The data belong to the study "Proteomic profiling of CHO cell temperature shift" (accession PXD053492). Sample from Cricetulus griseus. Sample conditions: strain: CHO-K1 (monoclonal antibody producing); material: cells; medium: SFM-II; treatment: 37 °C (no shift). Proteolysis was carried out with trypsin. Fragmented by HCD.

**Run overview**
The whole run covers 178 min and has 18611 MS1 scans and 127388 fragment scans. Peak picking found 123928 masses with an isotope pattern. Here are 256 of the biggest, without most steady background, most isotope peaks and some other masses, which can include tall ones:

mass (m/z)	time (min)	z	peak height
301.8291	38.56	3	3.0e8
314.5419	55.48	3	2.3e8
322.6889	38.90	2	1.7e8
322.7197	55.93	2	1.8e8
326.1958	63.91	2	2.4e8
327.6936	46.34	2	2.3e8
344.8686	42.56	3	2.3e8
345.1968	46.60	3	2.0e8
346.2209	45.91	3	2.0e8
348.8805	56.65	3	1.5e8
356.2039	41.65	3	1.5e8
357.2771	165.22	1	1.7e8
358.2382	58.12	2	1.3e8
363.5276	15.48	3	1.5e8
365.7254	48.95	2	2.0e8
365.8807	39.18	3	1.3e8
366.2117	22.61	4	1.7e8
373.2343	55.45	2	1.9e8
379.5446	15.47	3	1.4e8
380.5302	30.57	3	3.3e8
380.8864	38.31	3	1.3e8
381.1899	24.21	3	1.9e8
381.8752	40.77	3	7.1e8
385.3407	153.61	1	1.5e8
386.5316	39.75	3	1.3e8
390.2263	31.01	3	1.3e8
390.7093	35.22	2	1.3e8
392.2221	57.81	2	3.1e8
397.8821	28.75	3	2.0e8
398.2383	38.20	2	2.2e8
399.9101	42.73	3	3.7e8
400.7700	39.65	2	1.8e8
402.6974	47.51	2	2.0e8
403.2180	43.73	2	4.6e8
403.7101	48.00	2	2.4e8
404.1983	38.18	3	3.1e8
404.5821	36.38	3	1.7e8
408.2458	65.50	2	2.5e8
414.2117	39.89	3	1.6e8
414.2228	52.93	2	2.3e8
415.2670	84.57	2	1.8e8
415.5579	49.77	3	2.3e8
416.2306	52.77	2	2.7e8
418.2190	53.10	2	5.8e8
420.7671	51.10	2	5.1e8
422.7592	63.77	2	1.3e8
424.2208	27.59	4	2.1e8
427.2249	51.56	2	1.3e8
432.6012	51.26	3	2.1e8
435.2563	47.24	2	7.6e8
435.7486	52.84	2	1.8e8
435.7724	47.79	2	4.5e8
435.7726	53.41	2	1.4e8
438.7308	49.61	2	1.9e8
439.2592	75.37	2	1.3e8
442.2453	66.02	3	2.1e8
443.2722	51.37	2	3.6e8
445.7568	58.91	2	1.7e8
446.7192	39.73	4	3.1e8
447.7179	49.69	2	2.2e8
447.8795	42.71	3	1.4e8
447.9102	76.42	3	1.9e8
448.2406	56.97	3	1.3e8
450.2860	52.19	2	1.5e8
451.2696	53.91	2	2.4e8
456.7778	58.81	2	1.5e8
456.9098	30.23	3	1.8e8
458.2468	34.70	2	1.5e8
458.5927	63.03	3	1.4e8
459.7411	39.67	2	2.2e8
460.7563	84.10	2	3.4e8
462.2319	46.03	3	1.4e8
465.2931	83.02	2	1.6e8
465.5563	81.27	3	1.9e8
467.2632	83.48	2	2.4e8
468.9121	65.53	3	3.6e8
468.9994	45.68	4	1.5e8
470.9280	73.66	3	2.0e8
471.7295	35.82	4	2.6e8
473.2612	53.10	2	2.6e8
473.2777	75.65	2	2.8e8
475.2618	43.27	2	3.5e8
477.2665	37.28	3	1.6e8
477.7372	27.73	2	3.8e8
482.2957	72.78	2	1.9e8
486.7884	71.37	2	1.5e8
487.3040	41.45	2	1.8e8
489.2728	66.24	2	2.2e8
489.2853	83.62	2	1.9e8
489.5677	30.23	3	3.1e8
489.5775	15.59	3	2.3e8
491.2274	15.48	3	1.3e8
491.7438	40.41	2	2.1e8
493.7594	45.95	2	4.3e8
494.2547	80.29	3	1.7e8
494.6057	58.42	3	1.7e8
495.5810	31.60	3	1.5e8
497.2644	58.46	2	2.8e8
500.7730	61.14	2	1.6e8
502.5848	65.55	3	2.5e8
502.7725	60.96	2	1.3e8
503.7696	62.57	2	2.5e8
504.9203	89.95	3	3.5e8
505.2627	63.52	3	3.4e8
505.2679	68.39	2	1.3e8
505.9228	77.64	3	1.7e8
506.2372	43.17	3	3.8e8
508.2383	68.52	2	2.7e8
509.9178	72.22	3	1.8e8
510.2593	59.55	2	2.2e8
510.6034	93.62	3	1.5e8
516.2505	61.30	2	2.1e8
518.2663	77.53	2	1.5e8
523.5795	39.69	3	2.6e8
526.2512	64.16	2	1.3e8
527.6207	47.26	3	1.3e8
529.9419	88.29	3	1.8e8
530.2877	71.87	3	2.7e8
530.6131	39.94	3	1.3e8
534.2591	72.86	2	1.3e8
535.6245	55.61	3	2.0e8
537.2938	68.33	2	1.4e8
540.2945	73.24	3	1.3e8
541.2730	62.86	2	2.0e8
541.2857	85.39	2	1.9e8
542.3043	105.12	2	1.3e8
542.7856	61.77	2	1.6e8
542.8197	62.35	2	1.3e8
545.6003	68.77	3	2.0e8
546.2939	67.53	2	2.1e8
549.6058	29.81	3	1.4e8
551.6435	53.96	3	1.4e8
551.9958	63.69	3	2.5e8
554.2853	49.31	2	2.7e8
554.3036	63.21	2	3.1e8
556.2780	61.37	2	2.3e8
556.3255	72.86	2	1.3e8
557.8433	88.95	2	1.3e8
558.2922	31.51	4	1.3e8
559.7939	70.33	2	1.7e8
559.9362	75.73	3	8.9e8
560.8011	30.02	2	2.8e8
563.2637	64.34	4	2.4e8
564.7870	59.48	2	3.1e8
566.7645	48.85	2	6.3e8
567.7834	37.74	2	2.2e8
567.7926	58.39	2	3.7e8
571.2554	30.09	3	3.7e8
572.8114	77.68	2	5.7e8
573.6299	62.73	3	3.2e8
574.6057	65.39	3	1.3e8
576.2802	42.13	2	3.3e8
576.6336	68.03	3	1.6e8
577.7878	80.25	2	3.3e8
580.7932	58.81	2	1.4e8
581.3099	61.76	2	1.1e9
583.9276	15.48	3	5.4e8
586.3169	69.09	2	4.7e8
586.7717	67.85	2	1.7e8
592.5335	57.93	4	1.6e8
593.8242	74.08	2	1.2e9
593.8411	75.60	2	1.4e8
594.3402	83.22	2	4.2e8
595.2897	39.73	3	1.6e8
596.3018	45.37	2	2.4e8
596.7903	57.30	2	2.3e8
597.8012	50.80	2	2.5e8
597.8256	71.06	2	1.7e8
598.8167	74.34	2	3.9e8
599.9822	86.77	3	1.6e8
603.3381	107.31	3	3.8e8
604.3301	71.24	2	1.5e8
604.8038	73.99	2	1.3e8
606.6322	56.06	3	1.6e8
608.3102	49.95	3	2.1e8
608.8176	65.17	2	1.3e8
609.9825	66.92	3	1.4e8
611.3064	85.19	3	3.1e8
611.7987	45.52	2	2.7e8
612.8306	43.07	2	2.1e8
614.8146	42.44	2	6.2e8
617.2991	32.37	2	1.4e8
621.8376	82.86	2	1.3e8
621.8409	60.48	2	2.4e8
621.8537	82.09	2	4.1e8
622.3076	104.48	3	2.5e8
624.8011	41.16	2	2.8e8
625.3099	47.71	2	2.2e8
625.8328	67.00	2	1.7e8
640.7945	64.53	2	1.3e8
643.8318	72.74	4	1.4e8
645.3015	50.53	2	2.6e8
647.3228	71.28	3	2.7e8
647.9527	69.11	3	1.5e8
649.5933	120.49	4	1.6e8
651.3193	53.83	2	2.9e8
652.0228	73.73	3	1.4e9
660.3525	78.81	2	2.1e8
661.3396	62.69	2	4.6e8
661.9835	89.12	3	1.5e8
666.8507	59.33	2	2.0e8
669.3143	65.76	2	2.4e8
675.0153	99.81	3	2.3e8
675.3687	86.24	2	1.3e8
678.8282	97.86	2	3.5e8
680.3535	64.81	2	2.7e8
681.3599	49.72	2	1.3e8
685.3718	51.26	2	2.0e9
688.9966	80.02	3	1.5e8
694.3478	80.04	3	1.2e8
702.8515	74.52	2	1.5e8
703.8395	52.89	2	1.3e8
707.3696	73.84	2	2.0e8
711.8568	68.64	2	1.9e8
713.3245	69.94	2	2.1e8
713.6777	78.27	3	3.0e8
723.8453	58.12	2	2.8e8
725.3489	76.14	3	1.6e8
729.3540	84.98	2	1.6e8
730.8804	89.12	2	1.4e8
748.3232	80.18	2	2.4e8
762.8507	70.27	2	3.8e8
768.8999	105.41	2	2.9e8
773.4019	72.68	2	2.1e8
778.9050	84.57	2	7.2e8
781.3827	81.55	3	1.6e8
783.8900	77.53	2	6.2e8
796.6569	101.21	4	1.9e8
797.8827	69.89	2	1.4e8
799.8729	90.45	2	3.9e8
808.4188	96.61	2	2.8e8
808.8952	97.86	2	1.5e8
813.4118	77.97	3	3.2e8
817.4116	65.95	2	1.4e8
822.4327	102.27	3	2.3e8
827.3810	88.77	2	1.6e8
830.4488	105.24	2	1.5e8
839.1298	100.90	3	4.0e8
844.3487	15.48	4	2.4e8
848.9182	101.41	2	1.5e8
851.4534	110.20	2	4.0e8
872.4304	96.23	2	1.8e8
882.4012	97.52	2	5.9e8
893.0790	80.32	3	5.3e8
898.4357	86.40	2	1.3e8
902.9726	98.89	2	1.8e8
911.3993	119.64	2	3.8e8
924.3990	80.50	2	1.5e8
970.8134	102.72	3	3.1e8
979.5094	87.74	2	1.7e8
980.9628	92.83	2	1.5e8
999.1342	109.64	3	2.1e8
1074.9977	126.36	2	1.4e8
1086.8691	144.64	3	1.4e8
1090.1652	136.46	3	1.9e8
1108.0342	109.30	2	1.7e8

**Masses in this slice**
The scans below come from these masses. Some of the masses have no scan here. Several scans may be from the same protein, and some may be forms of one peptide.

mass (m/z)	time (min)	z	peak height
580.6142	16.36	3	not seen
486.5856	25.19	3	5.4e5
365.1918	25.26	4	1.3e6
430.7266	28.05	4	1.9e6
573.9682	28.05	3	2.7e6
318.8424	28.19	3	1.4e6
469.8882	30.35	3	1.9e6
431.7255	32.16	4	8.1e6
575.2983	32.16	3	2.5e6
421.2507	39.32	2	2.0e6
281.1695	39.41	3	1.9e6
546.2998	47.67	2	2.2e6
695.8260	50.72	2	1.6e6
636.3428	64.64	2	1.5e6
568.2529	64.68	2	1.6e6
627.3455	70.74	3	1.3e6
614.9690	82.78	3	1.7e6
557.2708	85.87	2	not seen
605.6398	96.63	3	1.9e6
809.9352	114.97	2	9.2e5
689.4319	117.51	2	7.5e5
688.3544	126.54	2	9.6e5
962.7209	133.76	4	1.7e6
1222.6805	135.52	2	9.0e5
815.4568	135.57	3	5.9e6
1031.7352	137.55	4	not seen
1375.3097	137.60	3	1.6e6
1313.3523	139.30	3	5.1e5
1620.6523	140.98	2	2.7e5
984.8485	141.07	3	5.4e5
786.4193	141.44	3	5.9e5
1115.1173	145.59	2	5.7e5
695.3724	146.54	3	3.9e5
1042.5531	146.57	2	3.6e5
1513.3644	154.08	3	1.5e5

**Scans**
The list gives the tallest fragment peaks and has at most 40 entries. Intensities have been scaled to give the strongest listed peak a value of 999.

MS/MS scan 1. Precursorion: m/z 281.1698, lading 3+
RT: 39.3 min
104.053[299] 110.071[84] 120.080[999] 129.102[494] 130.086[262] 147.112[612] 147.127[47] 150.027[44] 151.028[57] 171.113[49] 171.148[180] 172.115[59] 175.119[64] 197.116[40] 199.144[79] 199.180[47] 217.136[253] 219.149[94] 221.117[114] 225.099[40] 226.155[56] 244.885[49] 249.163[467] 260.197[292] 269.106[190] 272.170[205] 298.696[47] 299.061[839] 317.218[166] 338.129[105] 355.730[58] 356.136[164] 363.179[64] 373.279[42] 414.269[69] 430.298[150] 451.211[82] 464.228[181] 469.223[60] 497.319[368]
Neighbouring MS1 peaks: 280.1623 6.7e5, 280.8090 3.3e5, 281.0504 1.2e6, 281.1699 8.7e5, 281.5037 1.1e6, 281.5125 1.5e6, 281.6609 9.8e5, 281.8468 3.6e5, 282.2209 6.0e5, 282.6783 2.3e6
Peak annotations:
* 147.112 = y1
* 260.197 = y2
* 373.279 = y3
* 355.730 = y6²⁺
* 269.106 = b2
* 356.136 = b3
* 469.223 = b4
* 129.102 = y1-H2O
* 130.086 = y1-NH3
* 338.129 = b3-H2O
* 451.211 = b4-H2O
* 104.053 = Imm-M
* 110.071 = Imm-H
Peptide matches:
  MHSLLIK | very strong
From: Coatomer subunit alpha (Copa, G3H7Y0)

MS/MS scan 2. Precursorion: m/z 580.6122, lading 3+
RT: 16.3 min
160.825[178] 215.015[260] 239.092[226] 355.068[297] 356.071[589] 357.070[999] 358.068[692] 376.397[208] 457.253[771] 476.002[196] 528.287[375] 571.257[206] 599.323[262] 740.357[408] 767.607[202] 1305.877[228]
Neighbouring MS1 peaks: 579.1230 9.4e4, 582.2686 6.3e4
Peak annotations:
* 457.253 = y5
* 528.287 = y6
* 599.323 = y7
* 740.357 = b7
* 571.257 = b11²⁺
Peptide matches:
  KGPQEAEQGDTAAPAGGR | weak
From: Chromosome transmission fidelity protein 18 homolog (Chtf18, G3HBV4), if the peptide is right

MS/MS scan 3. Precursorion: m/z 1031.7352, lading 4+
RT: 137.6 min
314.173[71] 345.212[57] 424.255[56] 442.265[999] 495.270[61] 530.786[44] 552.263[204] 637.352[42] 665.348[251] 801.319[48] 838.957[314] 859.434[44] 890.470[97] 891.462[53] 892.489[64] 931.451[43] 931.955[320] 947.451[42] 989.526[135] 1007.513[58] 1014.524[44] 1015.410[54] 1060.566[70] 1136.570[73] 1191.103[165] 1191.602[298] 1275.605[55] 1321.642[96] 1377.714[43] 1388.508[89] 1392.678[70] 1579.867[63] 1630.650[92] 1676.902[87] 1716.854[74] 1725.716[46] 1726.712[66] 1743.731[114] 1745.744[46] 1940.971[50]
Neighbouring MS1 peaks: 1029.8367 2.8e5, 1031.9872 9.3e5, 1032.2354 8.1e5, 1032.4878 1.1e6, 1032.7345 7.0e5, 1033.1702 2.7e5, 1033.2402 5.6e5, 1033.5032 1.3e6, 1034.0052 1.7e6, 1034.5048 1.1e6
Peak annotations:
* 345.212 = y3
* 442.265 = y4
* 892.489 = y8
* 1007.513 = y9
* 1136.570 = y10
* 1321.642 = y13
* 1392.678 = y14
* 1716.854 = y18
* 1191.103 = y24²⁺
* 801.319 = b8
* 1015.410 = b10
* 1388.508 = b13
* 1630.650 = b15
* 1743.731 = b16
* 424.255 = y4-H2O
* 1725.716 = b16-H2O
* 1726.712 = b16-NH3
* 552.263 = internal PPELD
* 665.348 = internal PPELDI
* 1191.602 = y24²⁺ iso1
Peptide matches:
  GQEEGGGWDVEEDLELPPELDIPAGVAGGAEDGFFVPPTK | strong
From: Coatomer subunit alpha (Copa, G3H7Y0)

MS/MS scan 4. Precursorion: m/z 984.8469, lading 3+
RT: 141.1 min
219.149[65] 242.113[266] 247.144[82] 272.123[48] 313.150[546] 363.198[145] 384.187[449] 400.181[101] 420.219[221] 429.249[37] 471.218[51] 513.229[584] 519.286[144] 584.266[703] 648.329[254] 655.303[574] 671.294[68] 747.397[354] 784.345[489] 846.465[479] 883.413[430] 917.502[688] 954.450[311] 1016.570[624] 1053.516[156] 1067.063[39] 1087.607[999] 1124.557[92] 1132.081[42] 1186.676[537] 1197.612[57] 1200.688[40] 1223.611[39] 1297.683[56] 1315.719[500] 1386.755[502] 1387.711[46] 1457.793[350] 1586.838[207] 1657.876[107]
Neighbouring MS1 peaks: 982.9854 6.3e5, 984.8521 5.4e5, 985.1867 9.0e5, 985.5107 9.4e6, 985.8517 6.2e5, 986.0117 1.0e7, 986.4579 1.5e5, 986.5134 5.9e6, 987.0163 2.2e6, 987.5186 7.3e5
Peak annotations:
* 1087.607 = y10
* 1200.688 = y11
* 1067.063 = y19²⁺
* 247.144 = b2
* 429.249 = b4-H2O
* 219.149 = a2
Peptide matches:
  VFLSLMESGWFDNLLLDIDKADAIVK | weak
From: Serrate RNA effector molecule homolog (Srrt, A0A8C2QCB9), if the peptide is right

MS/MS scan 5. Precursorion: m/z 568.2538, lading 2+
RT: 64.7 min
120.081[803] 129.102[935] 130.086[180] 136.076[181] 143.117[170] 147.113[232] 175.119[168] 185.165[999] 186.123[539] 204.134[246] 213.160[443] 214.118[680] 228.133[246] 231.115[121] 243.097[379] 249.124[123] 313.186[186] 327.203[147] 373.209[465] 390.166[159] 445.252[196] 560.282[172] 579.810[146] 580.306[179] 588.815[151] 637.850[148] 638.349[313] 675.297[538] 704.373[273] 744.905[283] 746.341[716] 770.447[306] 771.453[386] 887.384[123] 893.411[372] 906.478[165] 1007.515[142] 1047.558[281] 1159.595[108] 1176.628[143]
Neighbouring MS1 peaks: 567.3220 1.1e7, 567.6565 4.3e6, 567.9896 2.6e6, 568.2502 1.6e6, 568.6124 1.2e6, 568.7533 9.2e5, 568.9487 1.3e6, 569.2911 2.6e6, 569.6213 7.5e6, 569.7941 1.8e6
Peak annotations:
* 175.119 = y1
* 445.252 = y4
* 560.282 = y5
* 746.341 = y7
* 893.411 = y8
* 243.097 = b2
* 390.166 = b3
* 120.081 = Imm-F
Peptide matches:
  (ac)-AEFADDQAAR | very strong
From: TRAF-type zinc finger domain-containing protein 1 (H671_4g11811, A0A061I8Z0)

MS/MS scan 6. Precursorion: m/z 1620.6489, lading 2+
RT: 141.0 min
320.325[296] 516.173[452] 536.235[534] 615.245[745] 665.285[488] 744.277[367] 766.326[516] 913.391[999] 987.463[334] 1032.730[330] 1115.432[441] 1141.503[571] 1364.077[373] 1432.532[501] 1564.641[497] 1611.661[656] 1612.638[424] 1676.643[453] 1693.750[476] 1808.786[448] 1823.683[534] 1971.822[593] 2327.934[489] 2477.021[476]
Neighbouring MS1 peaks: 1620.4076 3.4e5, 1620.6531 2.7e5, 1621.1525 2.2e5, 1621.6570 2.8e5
Peak annotations:
* 536.235 = y4
* 665.285 = y5
* 766.326 = y6
* 913.391 = y7
* 1141.503 = y9
* 1693.750 = y13
* 1808.786 = y14
* 1971.822 = y15
* 516.173 = b5
* 615.245 = b6
* 744.277 = b7
* 1432.532 = b12
* 1676.643 = b14
* 1823.683 = b15
* 2327.934 = b19
* 1611.661 = p-H2O²⁺
Peptide matches:
  C(pyrocam)AVSDVEMQEHYDEFFEEVFTEMEEK | moderate
From: Splicing factor U2AF 35 kDa subunit isoform X4 (U2af1, A0A8C2LDR2), if the peptide is right

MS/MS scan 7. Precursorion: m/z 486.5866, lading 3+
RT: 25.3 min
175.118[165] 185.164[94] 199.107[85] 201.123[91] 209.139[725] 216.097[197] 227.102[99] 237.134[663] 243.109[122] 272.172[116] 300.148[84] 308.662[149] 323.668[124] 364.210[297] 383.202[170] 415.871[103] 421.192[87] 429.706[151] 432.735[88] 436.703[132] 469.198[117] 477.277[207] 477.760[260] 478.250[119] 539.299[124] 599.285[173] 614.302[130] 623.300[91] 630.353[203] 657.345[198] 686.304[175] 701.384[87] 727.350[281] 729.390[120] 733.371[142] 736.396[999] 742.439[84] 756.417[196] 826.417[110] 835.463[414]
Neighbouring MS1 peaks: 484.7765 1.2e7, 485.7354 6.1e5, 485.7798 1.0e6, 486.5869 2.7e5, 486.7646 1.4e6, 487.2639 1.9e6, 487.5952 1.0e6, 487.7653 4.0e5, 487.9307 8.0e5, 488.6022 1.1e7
Peak annotations:
* 175.118 = y1
* 599.285 = y5
* 300.148 = y5²⁺
* 686.304 = y6
* 623.300 = y11²⁺
* 415.871 = y11³⁺
* 614.302 = y11-H2O²⁺
* 185.164 = a2
Peptide matches:
  VLHTALHSSSSYR | strong
From: Ubiquitin-like protein 7 (Ubl7, G3HEH6)

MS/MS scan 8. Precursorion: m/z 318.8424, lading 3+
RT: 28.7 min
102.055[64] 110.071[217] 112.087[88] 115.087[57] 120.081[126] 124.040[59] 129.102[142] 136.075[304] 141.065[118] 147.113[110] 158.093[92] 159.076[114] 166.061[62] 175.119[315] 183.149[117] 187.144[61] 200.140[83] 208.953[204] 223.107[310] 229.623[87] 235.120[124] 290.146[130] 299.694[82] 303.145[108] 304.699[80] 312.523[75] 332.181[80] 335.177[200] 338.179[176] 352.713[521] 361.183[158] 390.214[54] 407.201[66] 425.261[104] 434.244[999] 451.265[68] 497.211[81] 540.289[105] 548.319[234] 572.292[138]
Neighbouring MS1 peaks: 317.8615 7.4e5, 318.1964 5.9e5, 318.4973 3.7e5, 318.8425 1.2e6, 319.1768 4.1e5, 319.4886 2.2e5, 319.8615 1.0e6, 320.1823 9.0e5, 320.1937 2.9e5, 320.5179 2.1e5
Peak annotations:
* 175.119 = y1
* 338.179 = y2
* 451.265 = y3
* 548.319 = y4
* 352.713 = y5²⁺
* 434.244 = y6²⁺
* 407.201 = b3
* 158.093 = y1-NH3
* 223.107 = a2
* 112.087 = Imm-R-NH3
* 136.075 = Imm-Y
Peptide matches:
  SYRPIYR | very strong
From: Coatomer subunit alpha (Copa, G3H7Y0)

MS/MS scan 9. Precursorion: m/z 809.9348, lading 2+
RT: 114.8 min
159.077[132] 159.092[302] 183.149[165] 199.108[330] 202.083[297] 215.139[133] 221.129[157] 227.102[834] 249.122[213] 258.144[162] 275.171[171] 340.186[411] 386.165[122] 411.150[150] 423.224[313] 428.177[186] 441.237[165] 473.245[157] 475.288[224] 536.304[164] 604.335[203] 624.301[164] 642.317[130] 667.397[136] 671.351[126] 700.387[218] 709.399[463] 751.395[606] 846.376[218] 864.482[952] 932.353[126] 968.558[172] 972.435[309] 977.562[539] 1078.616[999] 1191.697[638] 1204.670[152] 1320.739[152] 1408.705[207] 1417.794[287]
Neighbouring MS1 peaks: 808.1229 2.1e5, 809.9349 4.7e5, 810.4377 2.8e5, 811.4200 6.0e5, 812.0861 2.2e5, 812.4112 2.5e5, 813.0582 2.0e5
Peak annotations:
* 275.171 = y2
* 475.288 = y4
* 604.335 = y5
* 751.395 = y6
* 864.482 = y7
* 977.562 = y8
* 1078.616 = y9
* 1191.697 = y10
* 1320.739 = y11
* 1417.794 = y12
* 709.399 = y12²⁺
* 202.083 = b2
* 428.177 = b4
* 258.144 = y2-NH3
* 411.150 = b4-NH3
* 624.301 = b6-H2O
* 199.108 = internal PE-CO
* 215.139 = internal LT
* 227.102 = internal PE
* 340.186 = internal PEL
* 441.237 = internal PELT
Peptide matches:
  SNPELTILFESIQK | very strong
From: Cullin associated and neddylation dissociated 2 (putative) (A0A8C2N4H6)

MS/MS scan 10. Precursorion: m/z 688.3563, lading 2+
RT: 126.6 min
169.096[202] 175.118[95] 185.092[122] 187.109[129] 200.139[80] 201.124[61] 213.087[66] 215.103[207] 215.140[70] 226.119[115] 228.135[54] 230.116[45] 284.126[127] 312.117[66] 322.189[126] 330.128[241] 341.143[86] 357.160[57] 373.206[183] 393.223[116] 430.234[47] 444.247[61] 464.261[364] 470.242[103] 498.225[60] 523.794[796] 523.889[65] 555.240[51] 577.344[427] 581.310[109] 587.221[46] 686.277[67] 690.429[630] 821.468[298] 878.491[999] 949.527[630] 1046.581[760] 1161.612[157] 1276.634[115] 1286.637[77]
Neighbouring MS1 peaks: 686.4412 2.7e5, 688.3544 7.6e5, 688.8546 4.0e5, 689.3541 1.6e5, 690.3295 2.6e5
Peak annotations:
* 175.118 = y1
* 322.189 = y2
* 393.223 = y3
* 464.261 = y4
* 577.344 = y5
* 690.429 = y6
* 821.468 = y7
* 878.491 = y8
* 949.527 = y9
* 1046.581 = y10
* 523.794 = y10²⁺
* 1161.612 = y11
* 581.310 = y11²⁺
* 1276.634 = y12
* 215.103 = b2
* 330.128 = b3
* 555.240 = b6
* 686.277 = b7
* 312.117 = b3-H2O
* 187.109 = a2
* 169.096 = internal PA
* 185.092 = internal DP-CO
* 213.087 = internal DP
* 226.119 = internal PAG
* 284.126 = internal DPA
* 341.143 = internal DPAG
* 357.160 = internal PAGM
* 470.242 = internal PAGML
Peptide matches:
  VDDPAGMLLAAFR | very strong
From: Tapasin (I79_019241, G3I6W3)

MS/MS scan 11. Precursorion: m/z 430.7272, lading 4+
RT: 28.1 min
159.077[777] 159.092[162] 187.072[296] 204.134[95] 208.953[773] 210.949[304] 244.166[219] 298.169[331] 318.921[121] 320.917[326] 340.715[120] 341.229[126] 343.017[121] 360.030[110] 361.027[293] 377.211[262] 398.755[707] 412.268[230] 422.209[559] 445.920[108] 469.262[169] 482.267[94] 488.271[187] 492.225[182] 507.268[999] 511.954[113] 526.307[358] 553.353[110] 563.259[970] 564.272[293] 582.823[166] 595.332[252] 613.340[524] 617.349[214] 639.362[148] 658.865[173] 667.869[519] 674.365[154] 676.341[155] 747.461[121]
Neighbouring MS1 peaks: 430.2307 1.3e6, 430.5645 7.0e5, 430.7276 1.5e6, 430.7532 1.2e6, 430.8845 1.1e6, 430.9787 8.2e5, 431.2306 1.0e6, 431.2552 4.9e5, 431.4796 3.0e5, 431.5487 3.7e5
Peak annotations:
* 747.461 = y6
* 582.823 = y9²⁺
* 639.362 = y10²⁺
* 667.869 = y11²⁺
* 469.262 = y12³⁺
* 488.271 = y13³⁺
* 511.954 = y14³⁺
* 187.072 = b2
* 658.865 = y11-H2O²⁺
* 159.077 = a2
Peptide matches:
  DAAGAGLEC(cam)KPRPLHK | strong
From: Serrate RNA effector molecule homolog (Srrt, A0A8C2QCB9)

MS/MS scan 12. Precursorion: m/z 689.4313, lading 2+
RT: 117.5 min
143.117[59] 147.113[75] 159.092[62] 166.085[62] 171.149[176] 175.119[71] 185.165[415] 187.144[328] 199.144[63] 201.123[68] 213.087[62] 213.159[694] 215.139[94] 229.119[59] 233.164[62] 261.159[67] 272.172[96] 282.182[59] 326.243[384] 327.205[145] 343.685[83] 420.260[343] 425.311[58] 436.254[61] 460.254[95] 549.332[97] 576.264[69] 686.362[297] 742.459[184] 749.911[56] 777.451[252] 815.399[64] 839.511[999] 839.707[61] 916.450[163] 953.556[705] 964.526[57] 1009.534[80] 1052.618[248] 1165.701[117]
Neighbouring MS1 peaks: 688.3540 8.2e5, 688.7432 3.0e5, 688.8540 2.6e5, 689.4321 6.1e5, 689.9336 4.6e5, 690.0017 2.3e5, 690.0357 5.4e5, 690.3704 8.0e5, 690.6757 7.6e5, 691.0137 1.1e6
Peak annotations:
* 175.119 = y1
* 272.172 = y2
* 742.459 = y6
* 839.511 = y7
* 420.260 = y7²⁺
* 953.556 = y8
* 1052.618 = y9
* 1165.701 = y10
* 213.159 = b2
* 326.243 = b3
* 425.311 = b4
* 185.165 = a2
* 233.164 = internal FL-CO
* 261.159 = internal FL
* 327.205 = internal LVN
Peptide matches:
  LVLVNPPFLLPR | very strong
From: Cullin associated and neddylation dissociated 2 (putative) (A0A8C2N4H6)

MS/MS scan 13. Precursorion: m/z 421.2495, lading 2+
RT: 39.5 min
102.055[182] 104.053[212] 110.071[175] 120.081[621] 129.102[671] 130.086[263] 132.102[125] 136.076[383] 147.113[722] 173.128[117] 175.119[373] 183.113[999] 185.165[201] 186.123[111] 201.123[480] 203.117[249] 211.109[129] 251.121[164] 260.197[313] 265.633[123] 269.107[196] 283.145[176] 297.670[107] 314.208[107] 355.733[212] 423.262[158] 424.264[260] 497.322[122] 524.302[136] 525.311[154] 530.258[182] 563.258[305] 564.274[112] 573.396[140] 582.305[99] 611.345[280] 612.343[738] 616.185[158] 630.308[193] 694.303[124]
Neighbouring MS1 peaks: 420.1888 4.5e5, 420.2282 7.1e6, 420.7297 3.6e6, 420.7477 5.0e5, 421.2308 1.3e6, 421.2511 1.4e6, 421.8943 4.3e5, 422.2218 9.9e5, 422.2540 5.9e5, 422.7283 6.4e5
Same neutral mass as scan 1, in a different charge state and at about the same time. Recurring here: that scan's b2, y1, y2 and y6²⁺.
Peak annotations:
* 147.113 = y1
* 260.197 = y2
* 573.396 = y5
* 355.733 = y6²⁺
* 269.107 = b2
* 582.305 = b5
* 129.102 = y1-H2O
* 130.086 = y1-NH3
* 314.208 = internal SLL
* 104.053 = Imm-M
* 110.071 = Imm-H
Peptide matches:
  MHSLLIK | very strong
From: Coatomer subunit alpha (Copa, G3H7Y0)

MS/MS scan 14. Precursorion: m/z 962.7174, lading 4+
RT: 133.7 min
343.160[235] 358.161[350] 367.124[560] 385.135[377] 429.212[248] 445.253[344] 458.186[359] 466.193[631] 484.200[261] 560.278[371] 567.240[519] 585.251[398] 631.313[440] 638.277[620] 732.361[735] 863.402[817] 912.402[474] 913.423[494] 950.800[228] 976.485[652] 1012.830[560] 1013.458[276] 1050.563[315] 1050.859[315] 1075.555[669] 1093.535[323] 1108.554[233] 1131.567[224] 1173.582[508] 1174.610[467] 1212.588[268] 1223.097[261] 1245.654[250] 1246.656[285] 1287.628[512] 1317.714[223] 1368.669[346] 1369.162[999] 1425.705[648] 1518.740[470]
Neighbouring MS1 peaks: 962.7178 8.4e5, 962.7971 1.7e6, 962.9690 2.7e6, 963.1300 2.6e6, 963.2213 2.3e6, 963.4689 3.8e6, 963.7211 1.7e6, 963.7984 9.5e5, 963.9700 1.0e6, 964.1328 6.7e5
Peak annotations:
* 1108.554 = y20²⁺
* 1368.669 = y24²⁺
* 343.160 = b3
* 458.186 = b4
* 1369.162 = y24²⁺ iso1
Peptide matches:
  NVEDIELWLYEVEGHLASDDYGKDLTNVQNLQK | weak
From: Spectrin alpha chain, non-erythrocytic 1 (Sptan1, A0A8C2QFY8), if the peptide is right

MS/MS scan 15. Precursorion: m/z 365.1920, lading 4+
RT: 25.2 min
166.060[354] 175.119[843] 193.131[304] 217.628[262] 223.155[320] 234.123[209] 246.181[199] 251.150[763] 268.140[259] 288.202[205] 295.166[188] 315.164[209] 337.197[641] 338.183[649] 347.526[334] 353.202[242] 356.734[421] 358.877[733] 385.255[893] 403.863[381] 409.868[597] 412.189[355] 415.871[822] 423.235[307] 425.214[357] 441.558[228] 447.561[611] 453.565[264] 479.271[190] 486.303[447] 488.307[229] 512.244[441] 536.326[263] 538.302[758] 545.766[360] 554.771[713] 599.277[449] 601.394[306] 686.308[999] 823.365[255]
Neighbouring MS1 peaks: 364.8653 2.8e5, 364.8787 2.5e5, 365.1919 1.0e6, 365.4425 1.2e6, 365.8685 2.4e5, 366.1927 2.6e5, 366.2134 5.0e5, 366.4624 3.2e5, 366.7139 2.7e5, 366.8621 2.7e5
Same neutral mass as scan 7, in a different charge state and at about the same time. Shared peaks include scan 7's y1, y5, y6 and y11³⁺.
Peak annotations:
* 175.119 = y1
* 338.183 = y2
* 425.214 = y3
* 512.244 = y4
* 599.277 = y5
* 686.308 = y6
* 823.365 = y7
* 412.189 = y7²⁺
* 554.771 = y10²⁺
* 415.871 = y11³⁺
* 453.565 = y12³⁺
* 545.766 = y10-H2O²⁺
* 423.235 = internal LHTA
Peptide matches:
  VLHTALHSSSSYR | very strong
From: Ubiquitin-like protein 7 (Ubl7, G3HEH6)

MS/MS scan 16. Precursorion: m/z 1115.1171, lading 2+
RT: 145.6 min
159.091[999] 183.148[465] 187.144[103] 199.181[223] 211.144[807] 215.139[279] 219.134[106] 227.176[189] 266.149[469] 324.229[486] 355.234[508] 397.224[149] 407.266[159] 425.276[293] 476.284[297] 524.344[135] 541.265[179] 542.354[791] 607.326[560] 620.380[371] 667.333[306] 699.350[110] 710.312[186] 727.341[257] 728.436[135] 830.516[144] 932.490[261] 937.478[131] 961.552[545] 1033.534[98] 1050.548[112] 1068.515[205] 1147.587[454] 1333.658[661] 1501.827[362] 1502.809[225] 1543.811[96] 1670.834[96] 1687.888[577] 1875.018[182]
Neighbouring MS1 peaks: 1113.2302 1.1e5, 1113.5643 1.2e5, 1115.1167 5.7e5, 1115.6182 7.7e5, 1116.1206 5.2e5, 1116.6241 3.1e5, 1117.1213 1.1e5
Peak annotations:
* 219.134 = y2
* 542.354 = y5
* 728.436 = y6
* 1875.018 = y17
* 227.176 = b2
* 355.234 = b3
* 620.380 = b6
* 830.516 = b8
* 961.552 = b9
* 1501.827 = b14
* 1687.888 = b15
* 524.344 = y5-H2O
* 1670.834 = b15-NH3
* 199.181 = a2
* 183.148 = internal PI-CO
* 187.144 = internal LT-CO
* 211.144 = internal PI
* 215.139 = internal LT
* 266.149 = internal PPA
* 324.229 = internal PLL
* 397.224 = internal WPL
* 425.276 = internal PLLT
* 541.265 = internal PLDTN
* 607.326 = internal PPAPIM
* 727.341 = internal PLDTNW
* 159.091 = Imm-W
Peptide matches:
  LLQPPAPIMPLDTNWPLLTV | strong
From: Coatomer subunit alpha (Copa, G3H7Y0)

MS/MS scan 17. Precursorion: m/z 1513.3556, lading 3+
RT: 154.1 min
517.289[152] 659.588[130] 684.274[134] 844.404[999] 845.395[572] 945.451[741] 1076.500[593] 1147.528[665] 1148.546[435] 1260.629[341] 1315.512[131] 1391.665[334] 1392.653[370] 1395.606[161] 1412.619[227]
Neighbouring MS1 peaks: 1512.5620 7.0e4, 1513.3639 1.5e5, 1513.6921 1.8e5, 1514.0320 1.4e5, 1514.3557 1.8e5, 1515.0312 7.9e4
Peak annotations:
* 517.289 = y4
* 844.404 = y7
* 945.451 = y8
* 1076.500 = y9
* 1147.528 = y10
* 1260.629 = y11
* 1391.665 = y12
* 684.274 = b5
* 1412.619 = b11
* 1395.606 = b11-NH3
Peptide matches:
  EYNNYSWQDLVASGVVEYIDTLEEETVMLAMTPDDLQEK | weak
From: DNA-directed RNA polymerase subunit beta (Polr2b, A0A061IR03), if the peptide is right

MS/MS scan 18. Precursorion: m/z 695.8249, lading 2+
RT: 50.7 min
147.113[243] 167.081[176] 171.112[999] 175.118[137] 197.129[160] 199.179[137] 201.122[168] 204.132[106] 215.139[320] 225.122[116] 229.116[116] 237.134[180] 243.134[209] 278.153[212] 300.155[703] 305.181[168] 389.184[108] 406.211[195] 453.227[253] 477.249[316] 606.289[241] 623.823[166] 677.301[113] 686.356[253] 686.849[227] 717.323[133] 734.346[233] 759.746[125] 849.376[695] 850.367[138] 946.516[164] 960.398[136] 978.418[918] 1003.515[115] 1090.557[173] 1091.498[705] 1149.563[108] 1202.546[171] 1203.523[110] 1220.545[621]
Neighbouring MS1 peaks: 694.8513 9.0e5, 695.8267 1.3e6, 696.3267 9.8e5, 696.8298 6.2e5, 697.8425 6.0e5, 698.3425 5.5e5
Peak annotations:
* 147.113 = y1
* 278.153 = y2
* 406.211 = y3
* 477.249 = y4
* 606.289 = y5
* 734.346 = y6
* 849.376 = y7
* 978.418 = y8
* 1091.498 = y9
* 1220.545 = y10
* 171.112 = b2
* 300.155 = b3
* 389.184 = y3-NH3
* 717.323 = y6-NH3
* 960.398 = y8-H2O
* 1203.523 = y10-NH3
* 201.122 = internal VE-CO
* 215.139 = internal EL-CO
* 225.122 = internal EL-H2O
* 229.116 = internal VE
* 243.134 = internal EL
Peptide matches:
  AVELEDQEAQMK | very strong
From: Ribosome production factor 2 homolog (H671_2g6075, A0A061IHR8)

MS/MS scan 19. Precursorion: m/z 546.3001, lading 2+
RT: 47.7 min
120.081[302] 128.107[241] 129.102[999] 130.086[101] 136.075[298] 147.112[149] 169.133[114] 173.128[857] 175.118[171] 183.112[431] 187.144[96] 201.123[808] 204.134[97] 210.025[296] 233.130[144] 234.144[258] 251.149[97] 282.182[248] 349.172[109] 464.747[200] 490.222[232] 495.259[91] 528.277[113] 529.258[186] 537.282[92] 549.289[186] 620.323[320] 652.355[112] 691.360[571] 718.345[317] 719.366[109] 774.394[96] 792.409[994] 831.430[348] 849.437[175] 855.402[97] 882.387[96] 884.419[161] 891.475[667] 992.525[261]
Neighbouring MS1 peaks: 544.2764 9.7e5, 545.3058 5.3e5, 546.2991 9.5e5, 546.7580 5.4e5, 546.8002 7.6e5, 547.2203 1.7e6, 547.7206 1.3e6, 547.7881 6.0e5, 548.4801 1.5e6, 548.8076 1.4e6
Peak annotations:
* 147.112 = y1
* 234.144 = y2
* 349.172 = y3
* 549.289 = y5
* 620.323 = y6
* 691.360 = y7
* 792.409 = y8
* 891.475 = y9
* 992.525 = y10
* 201.123 = b2
* 129.102 = y1-H2O
* 130.086 = y1-NH3
* 774.394 = y8-H2O
* 183.112 = b2-H2O
* 282.182 = b3-H2O
* 173.128 = a2
Peptide matches:
  VTVTAASLDSK | very strong
From: Tapasin (I79_019241, G3I6W3)

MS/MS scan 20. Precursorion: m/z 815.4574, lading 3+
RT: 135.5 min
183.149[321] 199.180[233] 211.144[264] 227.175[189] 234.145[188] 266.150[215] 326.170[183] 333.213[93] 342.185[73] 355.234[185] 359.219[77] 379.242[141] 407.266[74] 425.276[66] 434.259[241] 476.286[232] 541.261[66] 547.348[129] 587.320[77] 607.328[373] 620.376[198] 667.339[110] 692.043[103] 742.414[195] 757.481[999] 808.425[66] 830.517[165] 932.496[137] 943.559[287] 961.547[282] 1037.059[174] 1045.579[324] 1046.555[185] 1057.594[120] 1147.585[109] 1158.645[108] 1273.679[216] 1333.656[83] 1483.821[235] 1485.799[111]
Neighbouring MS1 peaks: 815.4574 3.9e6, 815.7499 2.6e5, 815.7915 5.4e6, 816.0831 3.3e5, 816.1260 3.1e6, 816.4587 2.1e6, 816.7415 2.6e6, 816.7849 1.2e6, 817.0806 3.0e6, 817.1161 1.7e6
Against scan 16, the neutral mass is about 215.13 Da heavier. The peaks in common include scan 16's b2, b3, b6, b8 and b9. Moved by the same mass: that scan's y2 to 434.259 (y4 here), y5 to 757.481 (y7 here), y6 to 943.559 (y8 here).
Peak annotations:
* 234.145 = y2
* 333.213 = y3
* 434.259 = y4
* 547.348 = y5
* 757.481 = y7
* 379.242 = y7²⁺
* 943.559 = y8
* 1057.594 = y9
* 1158.645 = y10
* 1273.679 = y11
* 1483.821 = y13
* 742.414 = y13²⁺
* 1045.579 = y19²⁺
* 227.175 = b2
* 355.234 = b3
* 620.376 = b6
* 830.517 = b8
* 961.547 = b9
* 1037.059 = y19-NH3²⁺
* 199.180 = a2
* 183.149 = internal PI-CO
* 211.144 = internal PI
* 266.150 = internal PPA
* 326.170 = internal PLD
* 342.185 = internal PIM
* 425.276 = internal PLLT
* 476.286 = internal PPAPI
* 541.261 = internal PLDTN
* 607.328 = internal PPAPIM
Peptide matches:
  LLQPPAPIMPLDTNWPLLTVSK | very strong
From: Coatomer subunit alpha (Copa, G3H7Y0)

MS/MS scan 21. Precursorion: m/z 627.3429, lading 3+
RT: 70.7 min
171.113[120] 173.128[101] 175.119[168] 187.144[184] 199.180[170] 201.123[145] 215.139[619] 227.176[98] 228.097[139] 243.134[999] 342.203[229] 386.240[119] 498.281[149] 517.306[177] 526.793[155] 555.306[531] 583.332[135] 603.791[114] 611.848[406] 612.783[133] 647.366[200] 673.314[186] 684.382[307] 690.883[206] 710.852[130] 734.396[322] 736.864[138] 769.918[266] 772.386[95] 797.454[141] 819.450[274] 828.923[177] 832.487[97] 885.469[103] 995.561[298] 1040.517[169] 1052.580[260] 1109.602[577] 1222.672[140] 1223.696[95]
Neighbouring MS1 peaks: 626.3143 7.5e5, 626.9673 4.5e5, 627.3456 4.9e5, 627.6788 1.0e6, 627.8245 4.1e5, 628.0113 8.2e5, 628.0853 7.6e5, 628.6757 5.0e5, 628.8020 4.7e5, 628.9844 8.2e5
Peak annotations:
* 175.119 = y1
* 583.332 = y5
* 684.382 = y6
* 797.454 = y7
* 995.561 = y9
* 498.281 = y9²⁺
* 1052.580 = y10
* 526.793 = y10²⁺
* 1109.602 = y11
* 555.306 = y11²⁺
* 1222.672 = y12
* 611.848 = y12²⁺
* 647.366 = y13²⁺
* 690.883 = y14²⁺
* 734.396 = y15²⁺
* 769.918 = y16²⁺
* 819.450 = y17²⁺
* 243.134 = b2
* 342.203 = b3
* 885.469 = b10
* 215.139 = a2
* 171.113 = internal VA
* 173.128 = internal VT-CO
* 201.123 = internal VT
Peptide matches:
  LEVASSALGGPTLTHAVTR | very strong
From: Ubiquitin carboxyl-terminal hydrolase 24 (Usp24, A0A9J7GRV1)

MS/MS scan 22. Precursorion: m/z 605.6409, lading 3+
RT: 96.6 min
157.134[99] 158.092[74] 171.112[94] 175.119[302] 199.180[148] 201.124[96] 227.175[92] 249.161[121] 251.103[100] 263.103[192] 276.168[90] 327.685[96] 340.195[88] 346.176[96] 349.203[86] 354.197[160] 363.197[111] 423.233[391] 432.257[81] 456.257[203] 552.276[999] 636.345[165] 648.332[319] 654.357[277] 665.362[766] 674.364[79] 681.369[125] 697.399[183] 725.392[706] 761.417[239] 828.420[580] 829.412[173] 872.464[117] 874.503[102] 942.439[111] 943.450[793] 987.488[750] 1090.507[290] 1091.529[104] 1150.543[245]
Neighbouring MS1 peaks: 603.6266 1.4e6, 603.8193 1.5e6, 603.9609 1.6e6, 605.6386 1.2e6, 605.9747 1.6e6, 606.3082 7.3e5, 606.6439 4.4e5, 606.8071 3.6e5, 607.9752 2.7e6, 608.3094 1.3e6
Peak annotations:
* 175.119 = y1
* 276.168 = y2
* 423.233 = y3
* 552.276 = y4
* 665.362 = y5
* 828.420 = y6
* 943.450 = y7
* 1090.507 = y8
* 456.257 = b4
* 654.357 = b6
* 327.685 = b6²⁺
* 725.392 = b7
* 363.197 = b7²⁺
* 872.464 = b8
* 987.488 = b9
* 1150.543 = b10
* 158.092 = y1-NH3
* 648.332 = y5-NH3
* 636.345 = b6-H2O
* 354.197 = b7-H2O²⁺
* 697.399 = a7
* 263.103 = internal FD
Peptide matches:
  GRELPTAFDYIEFTR | very strong
From: Spectrin alpha chain, non-erythrocytic 1 (Sptan1, A0A8C2QFY8)

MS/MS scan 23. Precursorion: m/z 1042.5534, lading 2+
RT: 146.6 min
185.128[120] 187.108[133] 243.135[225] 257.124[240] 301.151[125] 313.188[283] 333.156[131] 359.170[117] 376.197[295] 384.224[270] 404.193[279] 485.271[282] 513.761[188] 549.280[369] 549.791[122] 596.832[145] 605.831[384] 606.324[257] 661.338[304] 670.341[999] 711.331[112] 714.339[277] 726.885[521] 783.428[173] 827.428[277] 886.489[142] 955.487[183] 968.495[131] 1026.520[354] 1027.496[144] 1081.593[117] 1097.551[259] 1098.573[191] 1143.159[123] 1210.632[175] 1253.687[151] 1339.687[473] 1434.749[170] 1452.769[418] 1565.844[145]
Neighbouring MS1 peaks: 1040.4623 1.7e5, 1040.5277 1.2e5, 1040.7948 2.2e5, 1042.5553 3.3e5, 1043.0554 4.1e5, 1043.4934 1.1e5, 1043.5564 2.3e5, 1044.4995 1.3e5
Peak annotations:
* 187.108 = y2
* 301.151 = y4
* 185.128 = b2
* 313.188 = b3
* 384.224 = b4
* 485.271 = b5
* 714.339 = b8
* 827.428 = b9
* 955.487 = b10
* 1026.520 = b11
* 1097.551 = b12
* 1210.632 = b13
* 1339.687 = b14
* 1452.769 = b15
* 1565.844 = b16
* 1434.749 = b15-H2O
* 243.135 = internal LE
* 257.124 = internal AGGA
* 333.156 = internal FAGG
Peptide matches:
  ALQATGGDIQAALELIFAGGAP | very strong
From: Ubiquitin-like protein 7 (Ubl7, G3HEH6)

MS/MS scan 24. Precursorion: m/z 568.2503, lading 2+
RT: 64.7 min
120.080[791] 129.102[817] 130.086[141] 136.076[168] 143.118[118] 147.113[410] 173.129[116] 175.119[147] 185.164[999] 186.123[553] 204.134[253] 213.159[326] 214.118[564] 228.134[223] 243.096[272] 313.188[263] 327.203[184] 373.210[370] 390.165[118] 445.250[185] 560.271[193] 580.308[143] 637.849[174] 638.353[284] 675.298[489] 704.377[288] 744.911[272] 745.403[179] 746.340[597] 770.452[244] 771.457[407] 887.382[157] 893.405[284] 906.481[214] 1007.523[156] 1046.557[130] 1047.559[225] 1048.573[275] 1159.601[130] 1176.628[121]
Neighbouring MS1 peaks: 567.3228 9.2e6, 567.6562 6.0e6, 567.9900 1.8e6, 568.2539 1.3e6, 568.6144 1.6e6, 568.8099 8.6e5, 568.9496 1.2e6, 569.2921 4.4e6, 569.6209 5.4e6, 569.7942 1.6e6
The same precursor as scan 5 and at about the same time. Shared peaks include scan 5's b2, b3, y1, y4, y5, y7 and y8.
Peak annotations:
* 175.119 = y1
* 445.250 = y4
* 560.271 = y5
* 675.298 = y6
* 746.340 = y7
* 893.405 = y8
* 243.096 = b2
* 390.165 = b3
* 120.080 = Imm-F
Peptide matches:
  (ac)-AEFADDQAAR | very strong
From: TRAF-type zinc finger domain-containing protein 1 (H671_4g11811, A0A061I8Z0)

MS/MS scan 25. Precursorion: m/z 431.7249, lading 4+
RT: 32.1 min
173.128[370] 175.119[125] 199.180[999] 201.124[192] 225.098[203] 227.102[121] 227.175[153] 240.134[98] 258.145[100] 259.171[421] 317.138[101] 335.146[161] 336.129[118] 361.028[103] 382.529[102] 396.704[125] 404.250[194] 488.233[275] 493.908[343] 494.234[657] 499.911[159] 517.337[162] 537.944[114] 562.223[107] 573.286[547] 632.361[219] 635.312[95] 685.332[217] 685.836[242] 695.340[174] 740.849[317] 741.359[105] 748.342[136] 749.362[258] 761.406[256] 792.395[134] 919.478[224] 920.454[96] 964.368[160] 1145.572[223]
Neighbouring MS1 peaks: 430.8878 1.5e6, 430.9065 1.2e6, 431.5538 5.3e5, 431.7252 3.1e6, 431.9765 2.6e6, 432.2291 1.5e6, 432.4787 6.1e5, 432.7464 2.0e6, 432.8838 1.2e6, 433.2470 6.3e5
Peak annotations:
* 404.250 = y3
* 517.337 = y4
* 259.171 = y4²⁺
* 632.361 = y5
* 761.406 = y6
* 919.478 = y8
* 1145.572 = y10
* 573.286 = y10²⁺
* 382.529 = y10³⁺
* 685.332 = y12²⁺
* 749.362 = y13²⁺
* 499.911 = y13³⁺
* 227.175 = b2
* 258.145 = y2-H2O
* 740.849 = y13-NH3²⁺
* 199.180 = a2
* 225.098 = internal SH
* 227.102 = internal PE
* 685.836 = y12²⁺ iso1
Peptide matches:
  LIQSHPESAEDLKEK | very strong
From: Spectrin alpha chain, non-erythrocytic 1 (Sptan1, A0A8C2QFY8)

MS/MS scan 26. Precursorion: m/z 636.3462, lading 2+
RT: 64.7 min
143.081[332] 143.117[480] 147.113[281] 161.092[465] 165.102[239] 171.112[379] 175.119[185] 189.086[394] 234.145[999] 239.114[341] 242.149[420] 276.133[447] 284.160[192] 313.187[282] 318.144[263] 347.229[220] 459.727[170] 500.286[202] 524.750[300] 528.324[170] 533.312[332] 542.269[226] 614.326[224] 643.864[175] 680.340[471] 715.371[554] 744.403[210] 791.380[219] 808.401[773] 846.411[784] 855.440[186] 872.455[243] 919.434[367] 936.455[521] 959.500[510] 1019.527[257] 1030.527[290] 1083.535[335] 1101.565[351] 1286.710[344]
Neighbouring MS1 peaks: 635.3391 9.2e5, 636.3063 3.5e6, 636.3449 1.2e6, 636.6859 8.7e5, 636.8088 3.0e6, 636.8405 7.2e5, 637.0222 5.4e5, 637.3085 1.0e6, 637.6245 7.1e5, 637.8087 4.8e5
Peak annotations:
* 175.119 = y1
* 500.286 = y4
* 614.326 = y5
* 715.371 = y6
* 846.411 = y7
* 959.500 = y8
* 1030.527 = y9
* 1101.565 = y10
* 171.112 = b2
* 242.149 = b3
* 313.187 = b4
* 143.117 = a2
Peptide matches:
  AVAALMTNPEVR | strong
From: Cullin associated and neddylation dissociated 2 (putative) (A0A8C2N4H6)

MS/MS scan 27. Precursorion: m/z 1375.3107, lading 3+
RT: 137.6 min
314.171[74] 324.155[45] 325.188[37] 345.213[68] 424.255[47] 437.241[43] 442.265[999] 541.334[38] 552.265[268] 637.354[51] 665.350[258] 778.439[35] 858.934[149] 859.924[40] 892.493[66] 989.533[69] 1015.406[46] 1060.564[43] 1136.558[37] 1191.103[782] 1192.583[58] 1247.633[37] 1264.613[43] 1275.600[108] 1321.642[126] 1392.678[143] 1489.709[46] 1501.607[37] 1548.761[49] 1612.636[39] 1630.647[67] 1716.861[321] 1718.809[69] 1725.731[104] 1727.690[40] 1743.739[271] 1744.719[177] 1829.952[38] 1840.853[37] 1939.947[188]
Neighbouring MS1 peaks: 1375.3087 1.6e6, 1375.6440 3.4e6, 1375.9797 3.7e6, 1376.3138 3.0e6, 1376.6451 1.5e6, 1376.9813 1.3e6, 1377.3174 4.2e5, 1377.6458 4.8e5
The same neutral mass as scan 3, at another charge and at about the same time. Shared peaks include scan 3's y3, y4, y8, y10, y13, y14, y18 and y24²⁺.
Peak annotations:
* 345.213 = y3
* 442.265 = y4
* 541.334 = y5
* 892.493 = y8
* 1136.558 = y10
* 1264.613 = y12
* 1321.642 = y13
* 1392.678 = y14
* 1548.761 = y16
* 1716.861 = y18
* 858.934 = y18²⁺
* 1829.952 = y19
* 1191.103 = y24²⁺
* 1247.633 = y25²⁺
* 1015.406 = b10
* 1501.607 = b14
* 1630.647 = b15
* 1743.739 = b16
* 424.255 = y4-H2O
* 1612.636 = b15-H2O
* 1725.731 = b16-H2O
* 324.155 = internal PPE
* 325.188 = internal PAGV
* 437.241 = internal ELPP
* 552.265 = internal PPELD
* 665.350 = internal PPELDI
Peptide matches:
  GQEEGGGWDVEEDLELPPELDIPAGVAGGAEDGFFVPPTK | strong
From: Coatomer subunit alpha (Copa, G3H7Y0)

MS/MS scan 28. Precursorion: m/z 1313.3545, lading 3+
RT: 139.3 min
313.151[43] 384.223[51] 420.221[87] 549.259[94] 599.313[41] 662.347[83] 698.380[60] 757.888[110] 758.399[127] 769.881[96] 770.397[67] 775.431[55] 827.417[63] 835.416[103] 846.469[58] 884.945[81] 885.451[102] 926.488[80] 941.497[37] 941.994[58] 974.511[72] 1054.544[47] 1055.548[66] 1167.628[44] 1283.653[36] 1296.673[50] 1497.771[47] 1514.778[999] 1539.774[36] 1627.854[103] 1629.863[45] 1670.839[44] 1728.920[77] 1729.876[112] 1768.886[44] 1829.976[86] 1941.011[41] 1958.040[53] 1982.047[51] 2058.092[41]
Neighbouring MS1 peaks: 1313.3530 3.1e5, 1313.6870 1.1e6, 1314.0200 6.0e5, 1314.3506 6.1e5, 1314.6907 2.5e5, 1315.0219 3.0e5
Peak annotations:
* 420.221 = y4
* 549.259 = y5
* 662.347 = y6
* 775.431 = y7
* 846.469 = y8
* 974.511 = y9
* 1514.778 = y14
* 757.888 = y14²⁺
* 1627.854 = y15
* 1728.920 = y16
* 1829.976 = y17
* 1958.040 = y18
* 1941.011 = y36²⁺
* 384.223 = b5
* 599.313 = b7
* 698.380 = b8
* 827.417 = b9
* 926.488 = b10
* 1054.544 = b11
* 1167.628 = b12
* 1296.673 = b13
* 1768.886 = b17
* 758.399 = y7-NH3
* 1497.771 = y14-NH3
* 313.151 = internal PSQ
Peptide matches:
  GVAGVQSVEVQLENQMVLVQTTLPSQEVQALLESTGR | very strong
From: Copper chaperone for superoxide dismutase (Ccs, G3I4K4)

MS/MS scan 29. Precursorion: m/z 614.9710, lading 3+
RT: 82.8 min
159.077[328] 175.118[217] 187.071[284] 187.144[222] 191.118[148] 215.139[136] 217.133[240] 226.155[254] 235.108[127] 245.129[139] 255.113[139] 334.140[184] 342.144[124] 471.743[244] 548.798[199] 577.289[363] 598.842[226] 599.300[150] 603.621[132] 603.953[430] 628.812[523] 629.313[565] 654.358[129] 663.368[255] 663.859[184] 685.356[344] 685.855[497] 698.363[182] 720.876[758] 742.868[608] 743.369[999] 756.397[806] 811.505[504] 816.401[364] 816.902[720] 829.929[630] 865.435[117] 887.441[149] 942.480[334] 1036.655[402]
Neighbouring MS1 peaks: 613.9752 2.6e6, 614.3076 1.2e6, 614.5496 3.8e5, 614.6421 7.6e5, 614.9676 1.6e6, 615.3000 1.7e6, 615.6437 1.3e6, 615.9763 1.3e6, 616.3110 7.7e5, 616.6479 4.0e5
Peak annotations:
* 175.118 = y1
* 548.798 = y9²⁺
* 628.812 = y10²⁺
* 685.356 = y11²⁺
* 742.868 = y12²⁺
* 816.401 = y13²⁺
* 342.144 = b3-NH3
* 629.313 = y10²⁺ iso1
* 685.855 = y11²⁺ iso1
* 743.369 = y12²⁺ iso1
Peptide matches:
  NPFDIC(cam)AASYRPIYR | strong
From: Coatomer subunit alpha (Copa, G3H7Y0)

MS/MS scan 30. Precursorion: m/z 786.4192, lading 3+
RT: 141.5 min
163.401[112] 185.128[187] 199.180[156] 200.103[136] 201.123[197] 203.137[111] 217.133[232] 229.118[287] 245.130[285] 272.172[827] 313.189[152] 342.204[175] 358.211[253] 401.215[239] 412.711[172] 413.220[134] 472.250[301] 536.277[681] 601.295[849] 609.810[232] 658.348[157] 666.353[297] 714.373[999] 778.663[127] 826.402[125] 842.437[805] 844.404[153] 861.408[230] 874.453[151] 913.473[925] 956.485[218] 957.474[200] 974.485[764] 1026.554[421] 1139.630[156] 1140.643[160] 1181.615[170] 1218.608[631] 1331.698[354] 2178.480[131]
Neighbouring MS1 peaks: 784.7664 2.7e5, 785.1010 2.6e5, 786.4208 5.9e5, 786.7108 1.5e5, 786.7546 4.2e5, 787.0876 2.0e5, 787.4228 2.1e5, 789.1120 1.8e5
Peak annotations:
* 272.172 = y2
* 401.215 = y3
* 472.250 = y4
* 601.295 = y5
* 714.373 = y6
* 842.437 = y7
* 913.473 = y8
* 1026.554 = y9
* 1139.630 = y10
* 861.408 = b9
* 974.485 = b10
* 1218.608 = b12
* 1331.698 = b13
* 412.711 = y7-H2O²⁺
* 956.485 = b10-H2O
* 957.474 = b10-NH3
* 185.128 = internal LA
* 200.103 = internal AQ
* 201.123 = internal LS
* 217.133 = internal PF-CO
* 245.130 = internal PF
* 313.189 = internal LAQ
* 358.211 = internal FLP
* 1140.643 = y10 iso1
Peptide matches:
  VGAGNLSDFLPFLLAQIEAEPR | very strong
From: Cullin associated and neddylation dissociated 2 (putative) (A0A8C2N4H6)

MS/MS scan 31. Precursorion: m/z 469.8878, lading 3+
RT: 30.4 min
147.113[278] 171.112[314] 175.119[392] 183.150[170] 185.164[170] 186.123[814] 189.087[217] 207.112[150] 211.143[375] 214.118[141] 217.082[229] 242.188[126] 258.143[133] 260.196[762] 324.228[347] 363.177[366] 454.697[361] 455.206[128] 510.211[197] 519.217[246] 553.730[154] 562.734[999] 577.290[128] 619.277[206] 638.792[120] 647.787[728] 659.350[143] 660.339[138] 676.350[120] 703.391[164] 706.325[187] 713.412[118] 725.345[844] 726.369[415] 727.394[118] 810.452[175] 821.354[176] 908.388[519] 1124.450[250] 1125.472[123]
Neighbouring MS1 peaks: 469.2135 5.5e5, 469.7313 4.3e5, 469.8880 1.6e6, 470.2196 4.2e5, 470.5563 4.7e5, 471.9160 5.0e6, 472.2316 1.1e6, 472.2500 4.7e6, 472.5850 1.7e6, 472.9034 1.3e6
Peak annotations:
* 175.119 = y1
* 577.290 = y4
* 706.325 = y5
* 821.354 = y6
* 908.388 = y7
* 454.697 = y7²⁺
* 519.217 = y8²⁺
* 562.734 = y9²⁺
* 619.277 = y10²⁺
* 647.787 = y11²⁺
* 171.112 = b2
* 510.211 = y8-H2O²⁺
* 553.730 = y9-H2O²⁺
* 189.087 = internal SE-CO
* 217.082 = internal SE
* 258.143 = internal GLS
Peptide matches:
  LGLSESDENC(cam)KR | very strong
From: Ubiquitin carboxyl-terminal hydrolase 24 (Usp24, A0A9J7GRV1)

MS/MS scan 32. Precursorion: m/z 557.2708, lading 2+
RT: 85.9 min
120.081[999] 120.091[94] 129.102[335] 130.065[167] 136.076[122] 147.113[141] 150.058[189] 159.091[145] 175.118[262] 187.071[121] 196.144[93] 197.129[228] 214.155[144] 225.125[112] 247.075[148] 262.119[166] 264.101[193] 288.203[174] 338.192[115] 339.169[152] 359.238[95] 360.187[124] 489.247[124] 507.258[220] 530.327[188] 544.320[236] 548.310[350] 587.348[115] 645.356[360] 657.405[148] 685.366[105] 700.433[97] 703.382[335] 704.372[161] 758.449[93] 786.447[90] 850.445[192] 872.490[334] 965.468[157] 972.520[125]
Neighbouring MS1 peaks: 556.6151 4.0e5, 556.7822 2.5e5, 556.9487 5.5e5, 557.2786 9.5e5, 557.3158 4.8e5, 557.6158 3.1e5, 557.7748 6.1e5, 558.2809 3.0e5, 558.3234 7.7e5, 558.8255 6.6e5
Peak annotations:
* 150.058 = y1
* 264.101 = y2
* 360.187 = b4
* 507.258 = b5
* 703.382 = b7
* 850.445 = b8
* 247.075 = y2-NH3
* 489.247 = b5-H2O
* 685.366 = b7-H2O
* 120.081 = Imm-F
Peptide matches:
  SGSKFPVFNM | very strong
From: Coatomer subunit alpha (Copa, G3H7Y0)

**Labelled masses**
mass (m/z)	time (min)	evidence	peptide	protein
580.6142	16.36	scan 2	KGPQEAEQGDTAAPAGGR (uncertain)	Chtf18, if the peptide is right
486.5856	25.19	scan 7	VLHTALHSSSSYR	Ubl7
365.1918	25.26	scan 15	VLHTALHSSSSYR	Ubl7
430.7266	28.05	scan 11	DAAGAGLEC(cam)KPRPLHK	Srrt
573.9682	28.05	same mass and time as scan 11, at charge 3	DAAGAGLEC(cam)KPRPLHK	Srrt
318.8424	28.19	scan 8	SYRPIYR	Copa
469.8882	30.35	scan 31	LGLSESDENC(cam)KR	Usp24
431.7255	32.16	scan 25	LIQSHPESAEDLKEK	Sptan1
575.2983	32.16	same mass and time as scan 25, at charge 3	LIQSHPESAEDLKEK	Sptan1
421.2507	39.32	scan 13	MHSLLIK	Copa
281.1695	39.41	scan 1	MHSLLIK	Copa
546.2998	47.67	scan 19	VTVTAASLDSK	Tapasin (G3I6W3)
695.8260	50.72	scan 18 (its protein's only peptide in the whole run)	AVELEDQEAQMK	Ribosome production factor 2 homolog (A0A061IHR8) (rests on one peptide)
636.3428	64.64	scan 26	AVAALMTNPEVR	Cullin associated and neddylation dissociated 2 (putative) (A0A8C2N4H6)
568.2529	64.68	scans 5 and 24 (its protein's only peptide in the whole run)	(ac)-AEFADDQAAR	TRAF-type zinc finger domain-containing protein 1 (A0A061I8Z0) (rests on one peptide)
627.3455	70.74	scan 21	LEVASSALGGPTLTHAVTR	Usp24
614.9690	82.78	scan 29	NPFDIC(cam)AASYRPIYR	Copa
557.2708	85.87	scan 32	SGSKFPVFNM	Copa
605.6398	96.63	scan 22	GRELPTAFDYIEFTR	Sptan1
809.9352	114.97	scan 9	SNPELTILFESIQK	Cullin associated and neddylation dissociated 2 (putative) (A0A8C2N4H6)
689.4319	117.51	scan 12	LVLVNPPFLLPR	Cullin associated and neddylation dissociated 2 (putative) (A0A8C2N4H6)
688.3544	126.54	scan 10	VDDPAGMLLAAFR	Tapasin (G3I6W3)
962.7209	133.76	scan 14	NVEDIELWLYEVEGHLASDDYGKDLTNVQNLQK (uncertain)	Sptan1, if the peptide is right
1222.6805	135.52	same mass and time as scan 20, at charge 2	LLQPPAPIMPLDTNWPLLTVSK	Copa
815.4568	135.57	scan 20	LLQPPAPIMPLDTNWPLLTVSK	Copa
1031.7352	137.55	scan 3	GQEEGGGWDVEEDLELPPELDIPAGVAGGAEDGFFVPPTK	Copa
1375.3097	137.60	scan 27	GQEEGGGWDVEEDLELPPELDIPAGVAGGAEDGFFVPPTK	Copa
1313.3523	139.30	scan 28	GVAGVQSVEVQLENQMVLVQTTLPSQEVQALLESTGR	Ccs
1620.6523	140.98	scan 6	C(pyrocam)AVSDVEMQEHYDEFFEEVFTEMEEK (uncertain)	U2af1, if the peptide is right
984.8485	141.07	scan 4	VFLSLMESGWFDNLLLDIDKADAIVK (uncertain)	Srrt, if the peptide is right
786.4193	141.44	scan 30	VGAGNLSDFLPFLLAQIEAEPR	Cullin associated and neddylation dissociated 2 (putative) (A0A8C2N4H6)
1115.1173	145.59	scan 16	LLQPPAPIMPLDTNWPLLTV	Copa
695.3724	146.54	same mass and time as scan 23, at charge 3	ALQATGGDIQAALELIFAGGAP	Ubl7
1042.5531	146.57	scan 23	ALQATGGDIQAALELIFAGGAP	Ubl7
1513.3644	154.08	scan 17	EYNNYSWQDLVASGVVEYIDTLEEETVMLAMTPDDLQEK (uncertain)	Polr2b, if the peptide is right

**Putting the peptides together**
- Scans 1, 3, 8, 13, 16, 20, 27, 29 and 32: 7 peptides of Coatomer subunit alpha (Copa, G3H7Y0). These scans cover residues 359-368, 432-438, 794-815, 873-912 and 1164-1178 of its 1224 residues.
- Scans 7, 15 and 23: 2 peptides of Ubiquitin-like protein 7 (Ubl7, G3HEH6). These scans cover residues 115-127 and 359-380 of its 380 residues.
- Scans 9, 12, 26 and 30: 4 peptides of Cullin associated and neddylation dissociated 2 (putative) (A0A8C2N4H6). These scans cover residues 888-909, 963-974, 1184-1195 and 1209-1222 of its 1236 residues.
- Scans 10 and 19: 2 peptides of Tapasin (I79_019241, G3I6W3). These scans cover residues 68-80 and 470-480 of its 483 residues.
- Scans 21 and 31: 2 peptides of Ubiquitin carboxyl-terminal hydrolase 24 (Usp24, A0A9J7GRV1). These scans cover residues 160-171 and 874-892 of its 2628 residues.
- Scans 22 and 25: 2 peptides of Spectrin alpha chain, non-erythrocytic 1 (Sptan1, A0A8C2QFY8). These scans cover residues 1299-1313 and 2479-2493 of its 2498 residues. Scan 14 may belong here too.